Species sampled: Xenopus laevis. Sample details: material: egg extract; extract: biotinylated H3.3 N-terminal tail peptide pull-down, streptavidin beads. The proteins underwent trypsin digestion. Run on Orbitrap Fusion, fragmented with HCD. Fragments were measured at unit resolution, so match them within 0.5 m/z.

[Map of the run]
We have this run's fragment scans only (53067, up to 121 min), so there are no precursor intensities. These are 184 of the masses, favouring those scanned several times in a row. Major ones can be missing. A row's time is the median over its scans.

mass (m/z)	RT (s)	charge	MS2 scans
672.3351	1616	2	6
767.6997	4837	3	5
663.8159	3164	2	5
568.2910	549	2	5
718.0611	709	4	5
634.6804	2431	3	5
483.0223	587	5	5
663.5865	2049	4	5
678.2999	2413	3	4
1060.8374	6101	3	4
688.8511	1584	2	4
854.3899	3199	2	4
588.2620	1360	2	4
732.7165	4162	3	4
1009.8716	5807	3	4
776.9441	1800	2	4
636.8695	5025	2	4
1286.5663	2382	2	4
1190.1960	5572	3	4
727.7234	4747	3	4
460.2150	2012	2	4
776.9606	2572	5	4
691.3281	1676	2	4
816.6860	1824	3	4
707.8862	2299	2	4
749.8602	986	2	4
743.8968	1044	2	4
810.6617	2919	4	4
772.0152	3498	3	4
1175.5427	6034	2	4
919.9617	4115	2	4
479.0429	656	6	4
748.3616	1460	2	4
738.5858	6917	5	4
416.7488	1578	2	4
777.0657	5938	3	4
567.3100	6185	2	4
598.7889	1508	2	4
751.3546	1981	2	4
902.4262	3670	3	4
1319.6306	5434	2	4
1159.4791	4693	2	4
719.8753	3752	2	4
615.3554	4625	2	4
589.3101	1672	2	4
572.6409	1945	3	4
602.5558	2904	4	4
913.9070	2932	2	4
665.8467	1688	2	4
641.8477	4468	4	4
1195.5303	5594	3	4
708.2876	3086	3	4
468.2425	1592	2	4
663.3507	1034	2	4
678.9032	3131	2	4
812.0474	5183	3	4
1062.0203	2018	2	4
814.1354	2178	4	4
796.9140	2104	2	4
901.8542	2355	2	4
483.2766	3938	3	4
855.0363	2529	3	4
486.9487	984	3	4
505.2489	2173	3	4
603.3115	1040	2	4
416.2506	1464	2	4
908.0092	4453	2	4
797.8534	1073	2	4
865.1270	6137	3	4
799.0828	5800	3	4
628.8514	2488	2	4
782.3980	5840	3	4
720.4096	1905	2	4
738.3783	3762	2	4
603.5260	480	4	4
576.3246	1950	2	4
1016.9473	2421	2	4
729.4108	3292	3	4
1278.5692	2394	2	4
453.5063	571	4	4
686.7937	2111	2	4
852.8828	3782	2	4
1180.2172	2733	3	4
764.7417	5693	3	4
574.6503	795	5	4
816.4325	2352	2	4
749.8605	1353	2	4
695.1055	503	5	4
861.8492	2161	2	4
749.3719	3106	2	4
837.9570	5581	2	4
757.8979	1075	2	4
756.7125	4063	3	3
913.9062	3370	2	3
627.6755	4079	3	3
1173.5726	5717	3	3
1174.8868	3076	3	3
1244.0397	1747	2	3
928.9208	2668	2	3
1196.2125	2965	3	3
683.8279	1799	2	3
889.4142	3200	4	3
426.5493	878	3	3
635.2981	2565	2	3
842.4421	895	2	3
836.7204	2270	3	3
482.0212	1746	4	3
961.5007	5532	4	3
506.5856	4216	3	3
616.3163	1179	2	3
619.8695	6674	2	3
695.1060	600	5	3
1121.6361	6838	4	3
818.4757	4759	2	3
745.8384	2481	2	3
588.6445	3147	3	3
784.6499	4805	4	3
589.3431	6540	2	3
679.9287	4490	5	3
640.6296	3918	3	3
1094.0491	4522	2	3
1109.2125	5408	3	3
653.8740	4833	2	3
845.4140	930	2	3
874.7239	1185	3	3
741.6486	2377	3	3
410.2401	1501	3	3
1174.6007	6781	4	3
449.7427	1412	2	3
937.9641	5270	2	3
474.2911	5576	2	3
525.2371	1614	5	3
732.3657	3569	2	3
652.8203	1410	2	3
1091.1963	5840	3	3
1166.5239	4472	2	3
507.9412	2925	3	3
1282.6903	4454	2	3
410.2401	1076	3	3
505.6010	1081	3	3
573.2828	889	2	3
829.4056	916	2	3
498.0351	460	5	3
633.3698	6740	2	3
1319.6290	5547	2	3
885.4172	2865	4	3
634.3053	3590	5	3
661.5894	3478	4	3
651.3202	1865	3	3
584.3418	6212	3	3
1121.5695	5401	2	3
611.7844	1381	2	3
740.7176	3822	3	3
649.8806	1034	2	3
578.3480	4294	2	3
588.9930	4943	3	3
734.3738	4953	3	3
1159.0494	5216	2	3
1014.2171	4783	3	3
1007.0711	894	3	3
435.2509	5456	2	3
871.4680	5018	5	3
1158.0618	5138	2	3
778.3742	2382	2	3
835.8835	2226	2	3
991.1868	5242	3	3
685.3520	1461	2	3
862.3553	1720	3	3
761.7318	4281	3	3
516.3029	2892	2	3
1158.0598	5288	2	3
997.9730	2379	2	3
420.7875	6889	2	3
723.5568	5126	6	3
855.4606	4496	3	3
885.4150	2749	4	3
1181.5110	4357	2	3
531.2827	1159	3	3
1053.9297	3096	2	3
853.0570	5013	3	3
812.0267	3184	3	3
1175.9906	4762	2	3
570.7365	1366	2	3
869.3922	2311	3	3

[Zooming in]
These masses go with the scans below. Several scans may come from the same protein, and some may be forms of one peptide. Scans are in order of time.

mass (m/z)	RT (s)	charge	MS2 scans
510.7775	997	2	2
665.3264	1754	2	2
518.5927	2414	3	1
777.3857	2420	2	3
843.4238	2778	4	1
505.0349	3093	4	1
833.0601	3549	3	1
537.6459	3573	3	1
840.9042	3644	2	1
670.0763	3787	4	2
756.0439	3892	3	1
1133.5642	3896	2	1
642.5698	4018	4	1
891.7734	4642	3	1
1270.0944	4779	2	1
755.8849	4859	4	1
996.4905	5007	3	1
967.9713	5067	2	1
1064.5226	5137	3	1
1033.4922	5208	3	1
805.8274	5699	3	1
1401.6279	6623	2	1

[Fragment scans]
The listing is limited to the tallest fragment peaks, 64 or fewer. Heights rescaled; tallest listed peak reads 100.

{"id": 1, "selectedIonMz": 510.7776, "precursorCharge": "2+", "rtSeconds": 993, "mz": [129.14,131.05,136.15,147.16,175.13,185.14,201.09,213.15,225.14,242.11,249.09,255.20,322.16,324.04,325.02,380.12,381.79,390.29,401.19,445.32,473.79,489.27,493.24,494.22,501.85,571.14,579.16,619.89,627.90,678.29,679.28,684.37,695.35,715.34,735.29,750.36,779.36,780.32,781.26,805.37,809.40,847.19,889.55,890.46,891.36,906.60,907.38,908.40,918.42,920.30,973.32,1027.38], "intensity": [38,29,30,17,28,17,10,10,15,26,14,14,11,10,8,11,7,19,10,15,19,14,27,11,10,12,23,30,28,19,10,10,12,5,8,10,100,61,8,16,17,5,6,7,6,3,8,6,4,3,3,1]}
Peak annotations: y1 175.13, b2-NH3 225.14, b2 242.11, y2 322.16, y6^2 390.29, y7-H2O^2 445.32, precursor-H2O^2 501.85, y4 579.16, y5 678.29, y5 iso1 679.28, y6 779.36, y6 iso1 780.32, y7-H2O 889.55, y7-NH3 890.46, y7 907.38, y7 iso1 908.40
Suggested sequence: IQTVQEFR (0.99)

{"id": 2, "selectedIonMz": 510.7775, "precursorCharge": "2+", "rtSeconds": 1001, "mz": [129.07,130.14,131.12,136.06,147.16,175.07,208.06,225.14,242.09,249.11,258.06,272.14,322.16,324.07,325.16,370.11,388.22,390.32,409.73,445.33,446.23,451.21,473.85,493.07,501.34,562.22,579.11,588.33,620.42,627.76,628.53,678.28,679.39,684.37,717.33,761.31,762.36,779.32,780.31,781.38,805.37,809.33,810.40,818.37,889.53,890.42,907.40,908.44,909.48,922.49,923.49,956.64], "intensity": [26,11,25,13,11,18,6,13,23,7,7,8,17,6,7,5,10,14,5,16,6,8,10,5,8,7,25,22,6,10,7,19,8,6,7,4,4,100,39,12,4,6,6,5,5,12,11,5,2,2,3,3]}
Same precursor as scan 1 and at about the same time. The peaks in common include scan 1's b2, y1, y2, y4, y5, y6, y6^2 and y7.
Peak annotations: y1 175.07, b2-NH3 225.14, b2 242.09, y2 322.16, b3-H2O 325.16, y6^2 390.32, y7-H2O^2 445.33, y3 451.21, y4-NH3 562.22, y4 579.11, y5 678.28, y5 iso1 679.39, y6-H2O 761.31, y6-NH3 762.36, y6 779.32, y6 iso1 780.31, a7 818.37, y7-H2O 889.53, y7-NH3 890.42, y7 907.40, y7 iso1 908.44
Suggested sequence: IQTVQEFR (0.99)

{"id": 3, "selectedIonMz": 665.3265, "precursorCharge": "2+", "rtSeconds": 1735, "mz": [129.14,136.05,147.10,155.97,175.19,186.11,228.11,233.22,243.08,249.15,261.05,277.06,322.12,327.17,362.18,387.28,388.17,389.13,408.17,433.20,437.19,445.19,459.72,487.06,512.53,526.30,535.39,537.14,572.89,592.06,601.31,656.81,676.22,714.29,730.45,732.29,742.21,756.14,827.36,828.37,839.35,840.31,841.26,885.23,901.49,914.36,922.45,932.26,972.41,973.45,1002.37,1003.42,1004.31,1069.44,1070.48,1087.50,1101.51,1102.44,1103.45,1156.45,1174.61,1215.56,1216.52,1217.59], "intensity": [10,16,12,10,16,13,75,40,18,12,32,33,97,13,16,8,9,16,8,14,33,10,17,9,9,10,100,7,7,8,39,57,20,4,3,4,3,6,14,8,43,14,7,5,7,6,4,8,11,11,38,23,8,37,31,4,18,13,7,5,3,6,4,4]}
Peak annotations: y1 155.97, a2 233.22, y2 or b2-H2O 243.08, b2 261.05, y5^2 322.12, b4 445.19, y4 487.06, y9-H2O^2 526.30, y9^2 535.39, y10^2 592.06, y6 756.14, y7 885.23, y8 or b8 972.41, y9 1069.44, y9 iso1 1070.48, b9 1087.50, b10-H2O 1156.45, b10 1174.61
Suggested sequence: FLPSELREDSH (0.98)

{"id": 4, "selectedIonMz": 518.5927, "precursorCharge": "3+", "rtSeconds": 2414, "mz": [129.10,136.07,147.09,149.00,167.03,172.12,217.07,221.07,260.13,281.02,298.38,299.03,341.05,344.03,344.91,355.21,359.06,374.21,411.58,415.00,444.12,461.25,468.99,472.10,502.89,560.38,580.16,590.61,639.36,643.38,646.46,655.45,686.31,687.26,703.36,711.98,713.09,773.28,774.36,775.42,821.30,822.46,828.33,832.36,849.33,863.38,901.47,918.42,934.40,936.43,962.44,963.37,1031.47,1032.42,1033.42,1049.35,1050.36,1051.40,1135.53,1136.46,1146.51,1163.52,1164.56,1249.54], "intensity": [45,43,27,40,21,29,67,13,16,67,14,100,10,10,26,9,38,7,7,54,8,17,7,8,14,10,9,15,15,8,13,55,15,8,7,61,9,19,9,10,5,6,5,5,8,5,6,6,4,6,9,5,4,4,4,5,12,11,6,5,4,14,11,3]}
Peak annotations: y1-H2O 129.10, y1 147.09, a2 217.07, y2 260.13, y5^2 281.02, y4 461.25, y5 560.38, b10^2 or y10^2 590.61, y11-H2O^2 646.46, y11^2 655.45, y12^2 711.98, y10-NH3 or b10-NH3 1163.52
Suggested sequence: MLEDRDSFVSNLK (0.99)

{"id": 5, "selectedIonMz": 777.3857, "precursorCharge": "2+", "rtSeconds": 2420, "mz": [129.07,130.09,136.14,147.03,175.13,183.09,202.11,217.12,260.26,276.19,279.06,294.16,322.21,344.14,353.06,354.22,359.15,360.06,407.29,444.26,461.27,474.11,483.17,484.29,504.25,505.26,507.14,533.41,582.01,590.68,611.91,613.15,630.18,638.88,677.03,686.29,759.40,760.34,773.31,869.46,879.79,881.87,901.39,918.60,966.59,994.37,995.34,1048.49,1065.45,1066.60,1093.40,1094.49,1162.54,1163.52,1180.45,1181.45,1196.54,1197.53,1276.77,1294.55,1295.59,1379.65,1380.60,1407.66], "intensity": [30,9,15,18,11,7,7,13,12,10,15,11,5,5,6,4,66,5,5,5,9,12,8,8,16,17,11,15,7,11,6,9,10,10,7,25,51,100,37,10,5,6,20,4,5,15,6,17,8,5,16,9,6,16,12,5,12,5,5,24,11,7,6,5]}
The same neutral mass as scan 4, in a different charge state and at about the same time. The peaks in common include scan 4's y1, y2 and y4.
Peak annotations: y1-H2O 129.07, y1 147.03, a2 217.12, y2 260.26, y4-NH3 444.26, y4 461.27, y9^2 533.41, y10^2 or b10^2 590.68, b6 760.34, b8 994.37, b8 iso1 995.34, y9-NH3 1048.49, y9 1065.45, y9 iso1 1066.60, b9 1093.40, b9 iso1 1094.49, y10-NH3 or b10-NH3 1163.52, b10 or y10 1180.45, b11 1294.55, b11 iso1 1295.59, a12 1379.65, b12 1407.66
Suggested sequence: MLEDRDSFVSNLK (0.99)

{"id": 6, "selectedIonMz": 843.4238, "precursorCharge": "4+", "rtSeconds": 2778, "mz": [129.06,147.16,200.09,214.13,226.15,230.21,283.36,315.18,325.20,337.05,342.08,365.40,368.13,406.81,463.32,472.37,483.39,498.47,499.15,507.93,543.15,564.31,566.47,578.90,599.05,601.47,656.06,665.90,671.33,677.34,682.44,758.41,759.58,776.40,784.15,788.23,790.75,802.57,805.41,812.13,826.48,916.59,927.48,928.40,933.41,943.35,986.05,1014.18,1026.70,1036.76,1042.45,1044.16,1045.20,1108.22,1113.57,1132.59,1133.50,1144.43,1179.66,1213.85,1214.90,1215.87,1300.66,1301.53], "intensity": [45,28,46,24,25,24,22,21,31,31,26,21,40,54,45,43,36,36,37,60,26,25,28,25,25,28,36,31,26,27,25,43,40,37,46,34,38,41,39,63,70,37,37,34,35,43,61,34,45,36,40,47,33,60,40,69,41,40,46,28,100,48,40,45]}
Peak annotations: y1-H2O 129.06, y1 147.16, b2 200.09, y3 337.05, b4 342.08, b8^2 365.40, y5 564.31, b13^2 578.90, b7 601.47, y6 677.34, y7 805.41, y8 933.41, b10 943.35, y20^2 1044.16, y21^2 1108.22, y10 1132.59, y10 iso1 1133.50, y24^2 1214.90, y12 1300.66
Suggested sequence: QAAASATQTIAAAQNAASSNKNPAAQQQLVQSCK (0.90)

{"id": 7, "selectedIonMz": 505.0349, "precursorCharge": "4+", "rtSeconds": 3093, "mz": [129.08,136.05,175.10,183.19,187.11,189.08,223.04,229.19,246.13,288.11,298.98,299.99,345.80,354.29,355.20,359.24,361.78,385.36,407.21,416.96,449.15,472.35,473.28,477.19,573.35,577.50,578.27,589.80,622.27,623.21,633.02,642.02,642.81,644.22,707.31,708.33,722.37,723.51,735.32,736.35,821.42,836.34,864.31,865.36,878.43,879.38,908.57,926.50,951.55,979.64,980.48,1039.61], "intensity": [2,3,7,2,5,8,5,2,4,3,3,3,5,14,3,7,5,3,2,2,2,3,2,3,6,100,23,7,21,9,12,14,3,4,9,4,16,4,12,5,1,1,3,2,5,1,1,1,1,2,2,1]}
Peak annotations: immonium Y 136.05, y1 175.10, a2 223.04, y2-NH3 229.19, y2 246.13, y3 359.24, b3 407.21, y5 573.35, y10^2 577.50, b5 622.27, b5 iso1 623.21, y11-H2O^2 633.02, y11^2 642.02, a6 707.31, b6 735.32, b6 iso1 736.35, b7 864.31, b7 iso1 865.36
Suggested sequence: SYRTNIEPLRVDTLIAR (0.99)

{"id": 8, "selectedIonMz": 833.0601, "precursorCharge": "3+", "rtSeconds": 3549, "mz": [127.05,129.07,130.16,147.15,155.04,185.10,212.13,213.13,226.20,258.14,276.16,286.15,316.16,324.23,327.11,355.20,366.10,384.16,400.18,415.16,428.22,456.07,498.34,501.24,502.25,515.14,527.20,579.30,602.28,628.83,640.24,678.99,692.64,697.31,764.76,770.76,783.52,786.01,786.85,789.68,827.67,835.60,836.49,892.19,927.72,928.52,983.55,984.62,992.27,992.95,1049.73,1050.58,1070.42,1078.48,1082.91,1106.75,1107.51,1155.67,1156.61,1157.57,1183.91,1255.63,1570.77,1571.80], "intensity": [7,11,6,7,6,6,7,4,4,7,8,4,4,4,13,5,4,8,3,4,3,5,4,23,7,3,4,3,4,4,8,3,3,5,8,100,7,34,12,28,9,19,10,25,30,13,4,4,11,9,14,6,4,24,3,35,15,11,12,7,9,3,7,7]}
Peak annotations: y1-H2O 129.07, y1 147.15, y2 276.16, b3 286.15, b5 400.18, y4 501.24, y4 iso1 502.25, b6 515.14, y5 602.28, b8-H2O 697.31, y21-H2O^3 or y21-NH3^3 764.76, y21^3 770.76, y13^2 786.01, y22^3 or b16-NH3^2 789.68, y14^2 835.60, y15^2 892.19, y16^2 927.72, b11 984.62, y17^2 992.27, y18^2 1049.73, y19^2 1078.48, y20^2 1106.75, y9 1156.61, y9 iso1 1157.57, y22^2 1183.91, y10 1255.63, y13 1570.77, y13 iso1 1571.80
Suggested sequence: MGPGGDEALVGEEVPRDWTPQEK (0.99)

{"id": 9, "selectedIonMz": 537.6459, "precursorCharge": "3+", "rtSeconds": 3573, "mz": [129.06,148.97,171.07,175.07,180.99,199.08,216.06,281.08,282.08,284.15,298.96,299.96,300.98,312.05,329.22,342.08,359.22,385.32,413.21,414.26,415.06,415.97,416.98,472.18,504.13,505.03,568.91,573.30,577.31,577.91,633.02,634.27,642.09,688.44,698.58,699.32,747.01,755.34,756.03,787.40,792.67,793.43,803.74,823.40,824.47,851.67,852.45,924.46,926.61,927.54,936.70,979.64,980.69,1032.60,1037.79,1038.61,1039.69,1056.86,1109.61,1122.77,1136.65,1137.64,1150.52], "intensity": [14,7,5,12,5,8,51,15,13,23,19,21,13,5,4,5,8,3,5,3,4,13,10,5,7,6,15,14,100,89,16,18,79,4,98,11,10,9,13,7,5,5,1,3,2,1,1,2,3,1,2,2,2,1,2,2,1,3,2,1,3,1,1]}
Compared with scan 7, this peptide measures about 406.19 Da lighter. Recurring here: that scan's y1, y3, y5, y10^2 and y11^2. Shifted by that mass: scan 7's b5 to 216.06 (b2 here), b6 to 329.22 (b3 here).
Peak annotations: y1 175.07, b2-NH3 199.08, b2 216.06, b3-NH3 312.05, b3 329.22, y3 359.22, y13^3 504.13, y5 573.30, y10^2 577.31, y11-H2O^2 633.02, y11^2 642.09, y6 688.44, y12^2 698.58, y13^2 755.34, y7 787.40, b9 1038.61, b9 iso1 1039.69, y10-NH3 1136.65, y10-NH3 iso1 1137.64
Suggested sequence: TNIEPLRVDTLIAR (0.99)

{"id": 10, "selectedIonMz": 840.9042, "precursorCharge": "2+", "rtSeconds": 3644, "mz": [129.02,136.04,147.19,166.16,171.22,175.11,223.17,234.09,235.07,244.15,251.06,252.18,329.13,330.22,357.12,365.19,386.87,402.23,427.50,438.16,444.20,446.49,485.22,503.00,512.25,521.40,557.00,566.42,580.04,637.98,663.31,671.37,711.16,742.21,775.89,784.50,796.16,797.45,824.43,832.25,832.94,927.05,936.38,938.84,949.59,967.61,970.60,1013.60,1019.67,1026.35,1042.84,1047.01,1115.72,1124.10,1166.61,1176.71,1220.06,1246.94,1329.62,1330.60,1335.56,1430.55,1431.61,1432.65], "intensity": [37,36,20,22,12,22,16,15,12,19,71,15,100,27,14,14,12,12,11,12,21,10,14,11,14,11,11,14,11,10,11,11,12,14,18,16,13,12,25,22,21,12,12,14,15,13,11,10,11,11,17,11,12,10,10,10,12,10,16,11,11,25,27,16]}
Peak annotations: y1 175.11, a2 223.17, b2 251.06, y3 329.13, y4 444.20, b6 711.16, y13^2 784.50, b7 824.43, y8 970.60, y11 1329.62, y11 iso1 1330.60, b11-NH3 1335.56, y12 1430.55, b12-H2O 1431.61
Suggested sequence: LHTDDELNWLDPGR (0.99)

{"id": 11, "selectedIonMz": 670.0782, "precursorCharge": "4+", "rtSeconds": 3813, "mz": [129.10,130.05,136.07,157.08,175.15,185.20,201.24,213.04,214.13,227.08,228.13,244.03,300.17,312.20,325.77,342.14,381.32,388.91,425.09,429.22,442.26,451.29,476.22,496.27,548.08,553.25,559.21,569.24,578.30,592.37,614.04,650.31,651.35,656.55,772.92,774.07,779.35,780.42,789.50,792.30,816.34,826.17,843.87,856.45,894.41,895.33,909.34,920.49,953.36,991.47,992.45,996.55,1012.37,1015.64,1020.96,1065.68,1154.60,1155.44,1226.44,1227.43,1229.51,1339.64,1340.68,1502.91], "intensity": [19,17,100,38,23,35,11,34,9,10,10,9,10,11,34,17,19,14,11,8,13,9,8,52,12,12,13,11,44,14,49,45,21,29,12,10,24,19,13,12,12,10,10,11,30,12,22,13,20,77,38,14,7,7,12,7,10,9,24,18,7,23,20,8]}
Peak annotations: immonium Y 136.07, a2 or y1-H2O 157.08, y1 175.15, b2 185.20, y3^2 213.04, y2 312.20, y5^2 325.77, y8^2 496.27, y4 553.25, y5 650.31, y5 iso1 651.35, y6 779.35, b15^2 843.87, y7 894.41, y7 iso1 895.33, y8 991.47, y8 iso1 992.45, y9 1154.60, y9 iso1 1155.44, b12 1339.64, b12 iso1 1340.68
Suggested sequence: ALPDDTPIHYTDALYPDEPQLHR (0.99)

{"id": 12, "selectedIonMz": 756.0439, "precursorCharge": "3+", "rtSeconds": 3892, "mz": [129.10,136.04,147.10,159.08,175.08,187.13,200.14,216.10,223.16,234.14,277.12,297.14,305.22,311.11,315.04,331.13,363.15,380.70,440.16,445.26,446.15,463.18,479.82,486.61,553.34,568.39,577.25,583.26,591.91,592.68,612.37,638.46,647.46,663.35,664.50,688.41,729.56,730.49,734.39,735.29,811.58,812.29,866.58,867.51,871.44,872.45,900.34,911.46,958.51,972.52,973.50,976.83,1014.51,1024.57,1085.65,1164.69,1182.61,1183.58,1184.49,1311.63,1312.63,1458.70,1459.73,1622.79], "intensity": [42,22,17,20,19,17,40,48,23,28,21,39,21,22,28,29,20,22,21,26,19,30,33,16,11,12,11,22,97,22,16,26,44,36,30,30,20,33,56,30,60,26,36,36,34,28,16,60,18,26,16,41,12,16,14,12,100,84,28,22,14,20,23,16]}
Peak annotations: y1-H2O 129.10, immonium Y 136.04, y1 147.10, a2 159.08, b2 187.13, y2 234.14, b3-H2O 297.14, y3 305.22, b3 315.04, y5-H2O 445.26, y5 463.18, y10^2 486.61, y12^2 591.91, y13-H2O^2 or b11^2 647.46, y7 663.35, y8 734.39, y8 iso1 735.29, y15^2 811.58, y16-H2O^2 866.58, y9 871.44, y17^2 911.46, y10 972.52, y10 iso1 973.50, y18^2 976.83, y11 1085.65, y12 1182.61, y12 iso1 1183.58, y13 1311.63, y13 iso1 1312.63, y14 1458.70, y14 iso1 1459.73
Suggested sequence: VSQMAQYFEPLTHASIGTASK (0.99)

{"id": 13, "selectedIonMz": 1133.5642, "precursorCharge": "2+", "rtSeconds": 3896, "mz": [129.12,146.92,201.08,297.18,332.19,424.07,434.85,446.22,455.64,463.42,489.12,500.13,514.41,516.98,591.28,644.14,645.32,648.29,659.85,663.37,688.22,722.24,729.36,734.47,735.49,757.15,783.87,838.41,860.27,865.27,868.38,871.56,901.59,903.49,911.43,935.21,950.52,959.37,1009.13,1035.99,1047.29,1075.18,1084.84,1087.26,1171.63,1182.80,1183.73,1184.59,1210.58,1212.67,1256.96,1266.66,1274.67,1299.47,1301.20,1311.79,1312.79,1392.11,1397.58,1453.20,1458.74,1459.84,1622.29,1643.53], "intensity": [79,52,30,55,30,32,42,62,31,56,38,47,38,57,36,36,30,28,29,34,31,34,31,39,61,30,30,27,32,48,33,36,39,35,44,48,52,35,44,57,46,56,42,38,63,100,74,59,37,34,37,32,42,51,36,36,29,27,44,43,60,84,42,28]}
Same neutral mass as scan 12, at another charge and at about the same time. The peaks in common include that scan's y1, y5, y7, y8, y9, y12, y13 and y14.
Peak annotations: y1-H2O 129.12, y1 146.92, b3-H2O 297.18, b4 446.22, y5 463.42, b5-NH3 500.13, y7 663.37, y8 734.47, y9 871.56, y12 1182.80, y12 iso1 1183.73, y13 1311.79, y13 iso1 1312.79, y14 1458.74
Suggested sequence: VSQMAQYFEPLTHASIGTASK (0.99)

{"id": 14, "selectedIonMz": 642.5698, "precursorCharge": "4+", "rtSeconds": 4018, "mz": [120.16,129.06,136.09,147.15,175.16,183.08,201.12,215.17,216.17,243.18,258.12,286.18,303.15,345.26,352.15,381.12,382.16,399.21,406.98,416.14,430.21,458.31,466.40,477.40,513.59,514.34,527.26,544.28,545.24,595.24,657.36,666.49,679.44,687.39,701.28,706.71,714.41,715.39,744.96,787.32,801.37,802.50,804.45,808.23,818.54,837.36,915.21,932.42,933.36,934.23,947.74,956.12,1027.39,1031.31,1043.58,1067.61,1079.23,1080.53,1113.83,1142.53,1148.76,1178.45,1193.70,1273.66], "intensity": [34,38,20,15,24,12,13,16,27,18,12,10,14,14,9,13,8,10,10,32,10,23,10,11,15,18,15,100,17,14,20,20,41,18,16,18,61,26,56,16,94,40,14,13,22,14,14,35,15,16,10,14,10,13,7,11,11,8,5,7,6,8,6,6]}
Peak annotations: immonium F 120.16, y1 175.16, b2 216.17, b5^2 258.12, y2-NH3 286.18, y2 303.15, b3 345.26, y3-NH3 399.21, y3 416.14, a4 430.21, b4 or b9^2 458.31, y4-NH3 527.26, y4 544.28, y4 iso1 545.24, y5 657.36, b13^2 679.44, b7 687.39, y6 714.41, y6 iso1 715.39, b14^2 744.96, y7 801.37, y7 iso1 802.50, b15^2 818.54, y8 932.42, y8 iso1 933.36, b18^2 956.12, y18^2 1027.39, b10 1043.58, b20-H2O^2 1067.61, y10-NH3 1193.70
Suggested sequence: SKEIGGDVEKQADMFMSGIQLQR (0.99)

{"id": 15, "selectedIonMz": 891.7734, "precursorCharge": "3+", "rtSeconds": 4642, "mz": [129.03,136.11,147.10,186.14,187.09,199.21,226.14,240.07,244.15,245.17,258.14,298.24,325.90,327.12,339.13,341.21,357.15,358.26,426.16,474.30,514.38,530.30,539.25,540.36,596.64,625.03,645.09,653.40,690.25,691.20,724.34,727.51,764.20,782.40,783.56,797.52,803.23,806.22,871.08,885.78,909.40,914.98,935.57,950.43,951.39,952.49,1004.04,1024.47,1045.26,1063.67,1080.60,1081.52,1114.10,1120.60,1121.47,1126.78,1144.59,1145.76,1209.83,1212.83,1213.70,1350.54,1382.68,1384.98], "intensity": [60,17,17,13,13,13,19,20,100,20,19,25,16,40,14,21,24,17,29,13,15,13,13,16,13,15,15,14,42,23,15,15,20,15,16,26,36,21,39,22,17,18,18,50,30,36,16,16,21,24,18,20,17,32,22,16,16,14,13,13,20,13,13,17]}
Peak annotations: y1-H2O 129.03, y1 147.10, y2-H2O 226.14, b2-H2O 240.07, y2 244.15, b2 258.14, b3-H2O 339.13, y3-H2O 341.21, b3 357.15, y6 690.25, y6 iso1 691.20, b7 782.40, y7 803.23, b15^2 806.22, precursor-H2O^3 885.78, y8 950.43, y8 iso1 951.39, b9 952.49, b10 1080.60, y10 1120.60, y10 iso1 1121.47, y12 1382.68
Suggested sequence: EKVPEAQIGQPNDFGLFLSDEDPK (0.99)

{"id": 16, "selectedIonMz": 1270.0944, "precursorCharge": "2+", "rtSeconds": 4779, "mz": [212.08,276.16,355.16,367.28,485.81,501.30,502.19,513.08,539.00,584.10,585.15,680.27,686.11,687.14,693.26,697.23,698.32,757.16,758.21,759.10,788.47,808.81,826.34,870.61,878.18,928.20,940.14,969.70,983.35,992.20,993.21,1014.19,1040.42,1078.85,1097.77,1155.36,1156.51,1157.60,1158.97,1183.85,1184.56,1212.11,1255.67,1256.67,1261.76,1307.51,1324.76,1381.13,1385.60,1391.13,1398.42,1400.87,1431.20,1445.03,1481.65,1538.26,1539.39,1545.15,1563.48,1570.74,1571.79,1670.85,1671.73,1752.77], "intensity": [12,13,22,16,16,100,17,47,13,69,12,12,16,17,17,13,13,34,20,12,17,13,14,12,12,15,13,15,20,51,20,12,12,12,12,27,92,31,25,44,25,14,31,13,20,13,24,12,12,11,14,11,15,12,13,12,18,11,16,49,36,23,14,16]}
Against scan 8, the neutral mass is about 42.02 Da heavier. Shared peaks include that scan's y2, y4, y9, y10, y13, y17^2 and y22^2.
Peak annotations: y2 276.16, b4-H2O 367.28, y4 501.30, y4 iso1 502.19, b6-H2O 539.00, b7 686.11, b8 757.16, b8 iso1 758.21, y6 788.47, b18^2 or b10 969.70, y17^2 992.20, b12 or y21^2 1155.36, y9 1156.51, y9 iso1 1157.60, y22^2 1183.85, y10 1255.67, y10 iso1 1256.67, y13 1570.74, y13 iso1 1571.79
Suggested sequence: [Acetyl]-MGPGGDEALVGEEVPRDWTPQEK (0.99)

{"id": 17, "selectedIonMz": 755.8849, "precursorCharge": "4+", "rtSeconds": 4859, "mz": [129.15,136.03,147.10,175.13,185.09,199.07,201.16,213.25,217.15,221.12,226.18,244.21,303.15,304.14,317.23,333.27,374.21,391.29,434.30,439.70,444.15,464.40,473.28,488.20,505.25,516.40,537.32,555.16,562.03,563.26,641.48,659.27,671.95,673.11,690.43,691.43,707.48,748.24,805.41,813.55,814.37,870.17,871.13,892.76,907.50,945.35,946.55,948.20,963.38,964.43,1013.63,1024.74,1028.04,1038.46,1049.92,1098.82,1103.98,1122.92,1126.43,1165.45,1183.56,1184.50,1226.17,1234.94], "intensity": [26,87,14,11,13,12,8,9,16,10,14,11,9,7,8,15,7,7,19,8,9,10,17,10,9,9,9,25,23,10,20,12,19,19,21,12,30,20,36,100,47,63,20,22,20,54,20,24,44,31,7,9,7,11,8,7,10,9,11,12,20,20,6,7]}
Peak annotations: y1-H2O 129.15, immonium Y 136.03, y1 147.10, b2-H2O 226.18, b2 244.21, y3 333.27, b3-NH3 374.21, b3 391.29, y4 434.30, b4-NH3 488.20, b4 505.25, b11^2 or y19-H2O^3 671.95, y6 690.43, y6 iso1 691.43, b12^2 707.48, y7 805.41, b14^2 813.55, b15^2 870.17, b17^2 948.20, y9 963.38, y9 iso1 964.43, y10 1126.43, y11-H2O 1165.45, y11 1183.56
Suggested sequence: DKFNPFQLTNHAVLLVGYGTDQQTGEK (0.99)

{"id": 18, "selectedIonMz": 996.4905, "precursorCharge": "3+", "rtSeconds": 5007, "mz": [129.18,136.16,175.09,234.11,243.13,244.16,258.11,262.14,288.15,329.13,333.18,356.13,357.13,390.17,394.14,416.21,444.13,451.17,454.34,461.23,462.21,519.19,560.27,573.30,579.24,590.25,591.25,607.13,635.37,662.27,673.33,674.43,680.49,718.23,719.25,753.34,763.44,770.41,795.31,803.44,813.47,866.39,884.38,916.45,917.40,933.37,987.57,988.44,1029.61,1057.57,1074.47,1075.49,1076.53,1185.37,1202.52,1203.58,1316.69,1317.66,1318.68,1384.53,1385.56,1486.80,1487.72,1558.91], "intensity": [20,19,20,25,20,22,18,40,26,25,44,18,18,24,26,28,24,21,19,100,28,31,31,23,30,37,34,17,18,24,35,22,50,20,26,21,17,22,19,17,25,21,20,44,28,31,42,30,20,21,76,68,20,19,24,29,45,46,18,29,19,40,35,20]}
Peak annotations: y1 175.09, a2 234.11, y2-H2O or b2-H2O 244.16, y2 or b2 262.14, y3 333.18, b3 390.17, y4-NH3 444.13, y4 461.23, y4 iso1 462.21, b4 519.19, y5 560.27, b5-NH3 573.30, b5 590.25, y6 673.33, b12^2 680.49, b6 718.23, y15-H2O^2 770.41, b17-H2O^2 884.38, y8 916.45, y8 iso1 917.40, b8 933.37, y9 987.57, y9 iso1 988.44, y10-NH3 1057.57, y10 1074.47, y11 1202.52, y12 1316.69, y12 iso1 1317.66, y14 1486.80, y14 iso1 1487.72
Suggested sequence: NFQEAQSQLNQAAAGLNQSANELVQASR (0.99)

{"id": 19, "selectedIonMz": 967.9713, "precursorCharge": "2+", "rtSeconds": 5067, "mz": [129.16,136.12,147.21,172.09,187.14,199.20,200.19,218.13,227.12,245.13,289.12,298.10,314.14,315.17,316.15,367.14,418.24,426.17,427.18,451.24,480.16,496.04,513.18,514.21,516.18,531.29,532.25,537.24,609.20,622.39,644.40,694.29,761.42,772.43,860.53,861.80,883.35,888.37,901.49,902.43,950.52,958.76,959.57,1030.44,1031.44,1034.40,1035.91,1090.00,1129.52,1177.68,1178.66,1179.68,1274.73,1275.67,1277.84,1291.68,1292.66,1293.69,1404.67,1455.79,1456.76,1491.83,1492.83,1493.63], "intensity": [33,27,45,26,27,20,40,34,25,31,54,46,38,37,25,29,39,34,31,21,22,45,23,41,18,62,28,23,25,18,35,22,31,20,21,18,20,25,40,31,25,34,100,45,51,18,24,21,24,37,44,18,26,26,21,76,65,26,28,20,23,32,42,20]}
Peak annotations: y1-H2O 129.16, y1 147.21, a2 172.09, b2 or y2-H2O 200.19, y2 218.13, y3 289.12, b3-NH3 298.10, y4 418.24, b4-H2O 426.17, y8^2 451.24, b5-H2O 513.18, b5-NH3 514.21, y5 or b5 531.29, y6 644.40, y7 772.43, b8-NH3 888.37, y8 901.49, precursor-H2O^2 958.76, y9 1030.44, b9 1034.40, y10 1177.68, y11 1291.68, y11 iso1 1292.66, b12 or y12 1404.67, y13 1491.83
Suggested sequence: QADESLNFEEQILEAAK (0.99)

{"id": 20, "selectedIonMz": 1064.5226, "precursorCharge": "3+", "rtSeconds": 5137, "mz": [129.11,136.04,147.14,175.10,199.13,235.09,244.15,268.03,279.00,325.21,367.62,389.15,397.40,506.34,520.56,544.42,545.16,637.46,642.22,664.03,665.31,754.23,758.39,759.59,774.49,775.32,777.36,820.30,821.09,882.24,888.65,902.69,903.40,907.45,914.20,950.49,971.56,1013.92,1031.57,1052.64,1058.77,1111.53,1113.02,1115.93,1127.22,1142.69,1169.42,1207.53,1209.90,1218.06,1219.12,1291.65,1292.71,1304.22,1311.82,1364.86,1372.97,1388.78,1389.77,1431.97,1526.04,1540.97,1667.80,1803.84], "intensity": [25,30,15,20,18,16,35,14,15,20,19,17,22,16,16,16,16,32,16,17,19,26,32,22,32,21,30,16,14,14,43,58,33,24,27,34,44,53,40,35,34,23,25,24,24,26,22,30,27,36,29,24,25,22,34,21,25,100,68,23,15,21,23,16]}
Peak annotations: immonium Y 136.04, y1 175.10, b2 279.00, b4-H2O 545.16, b5-H2O 642.22, y6 758.39, b14^2 777.36, y13^2 820.30, b16^2 902.69, y18^2 1013.92, precursor-H2O^3 1058.77, y9-NH3 1111.53, b21^2 1218.06, y10 1291.65, y10 iso1 1292.71, y11 1388.78, y11 iso1 1389.77, y12 1526.04, b16 1803.84
Suggested sequence: YDRQPDYLDATGGTLHPYQLEGLNWLR (0.90)

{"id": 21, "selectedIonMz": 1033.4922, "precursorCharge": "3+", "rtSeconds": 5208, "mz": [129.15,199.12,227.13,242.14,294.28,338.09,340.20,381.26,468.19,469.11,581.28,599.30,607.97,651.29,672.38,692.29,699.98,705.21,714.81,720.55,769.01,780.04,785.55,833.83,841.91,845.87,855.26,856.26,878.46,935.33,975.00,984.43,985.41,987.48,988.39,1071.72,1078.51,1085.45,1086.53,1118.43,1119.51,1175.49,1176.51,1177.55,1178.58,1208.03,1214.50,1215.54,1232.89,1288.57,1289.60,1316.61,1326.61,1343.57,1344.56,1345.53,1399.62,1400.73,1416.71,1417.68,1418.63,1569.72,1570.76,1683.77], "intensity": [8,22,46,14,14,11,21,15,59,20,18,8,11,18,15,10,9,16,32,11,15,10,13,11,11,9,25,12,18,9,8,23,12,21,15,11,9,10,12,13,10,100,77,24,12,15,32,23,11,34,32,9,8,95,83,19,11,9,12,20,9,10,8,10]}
Peak annotations: y1-H2O 129.15, a2 199.12, b2 227.13, y2 294.28, y3 381.26, y4 468.19, y4 iso1 469.11, y5 581.28, b10^2 607.97, b11^2 672.38, b13^2 785.55, b14^2 841.91, y15^2 878.46, b8 984.43, b8 iso1 985.41, y8 987.48, y8 iso1 988.39, b9 1085.45, y9 1118.43, y9 iso1 1119.51, y10 1175.49, y10 iso1 1176.51, b10 1214.50, b10 iso1 1215.54, y11 1288.57, y11 iso1 1289.60, b22^2 1316.61, b11-NH3 1326.61, b11 1343.57, b11 iso1 1344.56, y12-NH3 1399.62, y12-NH3 iso1 1400.73, y12 1416.71, b13 1569.72, b13 iso1 1570.76
Suggested sequence: LLDRNQDETEEPELQLGMNEYLSSFK (0.99)

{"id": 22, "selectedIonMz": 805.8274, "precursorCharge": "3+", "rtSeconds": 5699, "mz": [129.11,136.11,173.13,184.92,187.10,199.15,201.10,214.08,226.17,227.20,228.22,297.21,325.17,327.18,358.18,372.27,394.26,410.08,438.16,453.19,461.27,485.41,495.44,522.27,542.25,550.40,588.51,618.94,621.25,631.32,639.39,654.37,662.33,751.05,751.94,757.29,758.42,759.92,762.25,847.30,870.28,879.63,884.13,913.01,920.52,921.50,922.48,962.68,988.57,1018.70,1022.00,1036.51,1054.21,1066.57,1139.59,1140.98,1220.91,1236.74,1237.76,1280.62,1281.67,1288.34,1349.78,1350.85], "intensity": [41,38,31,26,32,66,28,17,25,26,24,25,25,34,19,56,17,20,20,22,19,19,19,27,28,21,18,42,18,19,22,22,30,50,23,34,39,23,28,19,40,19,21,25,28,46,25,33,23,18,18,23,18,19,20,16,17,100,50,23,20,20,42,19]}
Peak annotations: y1-H2O 129.11, a2 199.15, b2 227.20, y3 372.27, y4 485.41, y11^2 618.94, b7 654.37, y19^2 988.57, b12 or y21^2 1066.57, y10 1139.59, y11 1236.74, y11 iso1 1237.76, y12 1349.78, y12 iso1 1350.85
Suggested sequence: LLGGVTIAQGGVLPNIQSVLLPKK (0.90)

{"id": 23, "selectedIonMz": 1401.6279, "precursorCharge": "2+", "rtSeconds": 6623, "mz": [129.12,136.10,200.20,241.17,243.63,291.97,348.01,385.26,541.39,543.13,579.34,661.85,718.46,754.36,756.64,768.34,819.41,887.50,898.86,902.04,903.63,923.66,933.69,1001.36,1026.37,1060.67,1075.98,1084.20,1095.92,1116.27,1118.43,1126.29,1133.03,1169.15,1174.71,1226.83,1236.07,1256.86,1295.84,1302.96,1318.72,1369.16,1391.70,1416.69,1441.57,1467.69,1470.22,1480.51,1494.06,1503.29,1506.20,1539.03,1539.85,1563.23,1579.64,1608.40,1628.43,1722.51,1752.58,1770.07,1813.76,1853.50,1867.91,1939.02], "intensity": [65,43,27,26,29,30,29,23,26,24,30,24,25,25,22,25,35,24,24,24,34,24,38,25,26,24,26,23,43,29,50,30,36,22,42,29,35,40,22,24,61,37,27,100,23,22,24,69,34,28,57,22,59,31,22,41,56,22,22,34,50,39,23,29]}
Peak annotations: no assignments
Suggested sequence: unidentified

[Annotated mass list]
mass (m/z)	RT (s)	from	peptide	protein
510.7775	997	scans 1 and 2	IQTVQEFR	cap1.S
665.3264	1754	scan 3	FLPSELREDSH	Talin-1 isoform X1 (A0A8J1LD42)
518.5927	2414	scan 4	MLEDRDSFVSNLK	eif3a
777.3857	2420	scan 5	MLEDRDSFVSNLK	eif3a
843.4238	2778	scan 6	QAAASATQTIAAAQNAASSNKNPAAQQQLVQSCK	Talin-1 isoform X1 (A0A8J1LD42)
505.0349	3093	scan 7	SYRTNIEPLRVDTLIAR	hlcs.L
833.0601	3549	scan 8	MGPGGDEALVGEEVPRDWTPQEK	Programmed cell death protein 4 (A0A8J1LID9)
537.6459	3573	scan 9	TNIEPLRVDTLIAR	hlcs.L
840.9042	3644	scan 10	LHTDDELNWLDPGR	Talin-1 isoform X1 (A0A8J1LD42)
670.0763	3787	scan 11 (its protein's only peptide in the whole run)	ALPDDTPIHYTDALYPDEPQLHR	reep4 (rests on one peptide)
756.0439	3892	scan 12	VSQMAQYFEPLTHASIGTASK	Talin-1 isoform X1 (A0A8J1LD42)
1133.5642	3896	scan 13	VSQMAQYFEPLTHASIGTASK	Talin-1 isoform X1 (A0A8J1LD42)
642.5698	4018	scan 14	SKEIGGDVEKQADMFMSGIQLQR	cap1.S
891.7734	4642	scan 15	EKVPEAQIGQPNDFGLFLSDEDPK	Talin-1 isoform X1 (A0A8J1LD42)
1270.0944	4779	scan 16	[Acetyl]-MGPGGDEALVGEEVPRDWTPQEK	Programmed cell death protein 4 (A0A8J1LID9)
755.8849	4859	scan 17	DKFNPFQLTNHAVLLVGYGTDQQTGEK	ctsc.S
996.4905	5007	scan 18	NFQEAQSQLNQAAAGLNQSANELVQASR	Talin-1 isoform X1 (A0A8J1LD42)
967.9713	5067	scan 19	QADESLNFEEQILEAAK	Talin-1 isoform X1 (A0A8J1LD42)
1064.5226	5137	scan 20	YDRQPDYLDATGGTLHPYQLEGLNWLR	chd4.L
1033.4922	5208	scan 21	LLDRNQDETEEPELQLGMNEYLSSFK	chd4.L
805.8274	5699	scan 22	LLGGVTIAQGGVLPNIQSVLLPKK	Histone H4 (A0A8J1MPN6)
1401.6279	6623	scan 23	no label	-

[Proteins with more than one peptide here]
- Scans 1, 2 and 14: 2 peptides of Adenylyl cyclase-associated protein (cap1.S, Q8UVR6). These scans cover residues 56-78 and 106-113 of its 475 residues.
- Scans 3, 6, 10, 12, 13, 15, 18 and 19: 7 peptides of Talin-1 isoform X1 (LOC733283, A0A8J1LD42). These scans cover residues 34-57, 165-178, 941-974, 1251-1278, 1748-1768, 2351-2367 and 2548-2558 of its 2558 residues.
- Scans 7 and 9: 2 peptides of Biotin--protein ligase (hlcs.L, A0A1L8HCG6). These scans cover residues 751-767 of its 853 residues.
- Scans 20 and 21: 2 peptides of Chromodomain helicase DNA binding protein 4 L homeolog isoform X1 (chd4.L, A0A8J0T5U5). These scans cover residues 703-729 and 1247-1272 of its 1894 residues.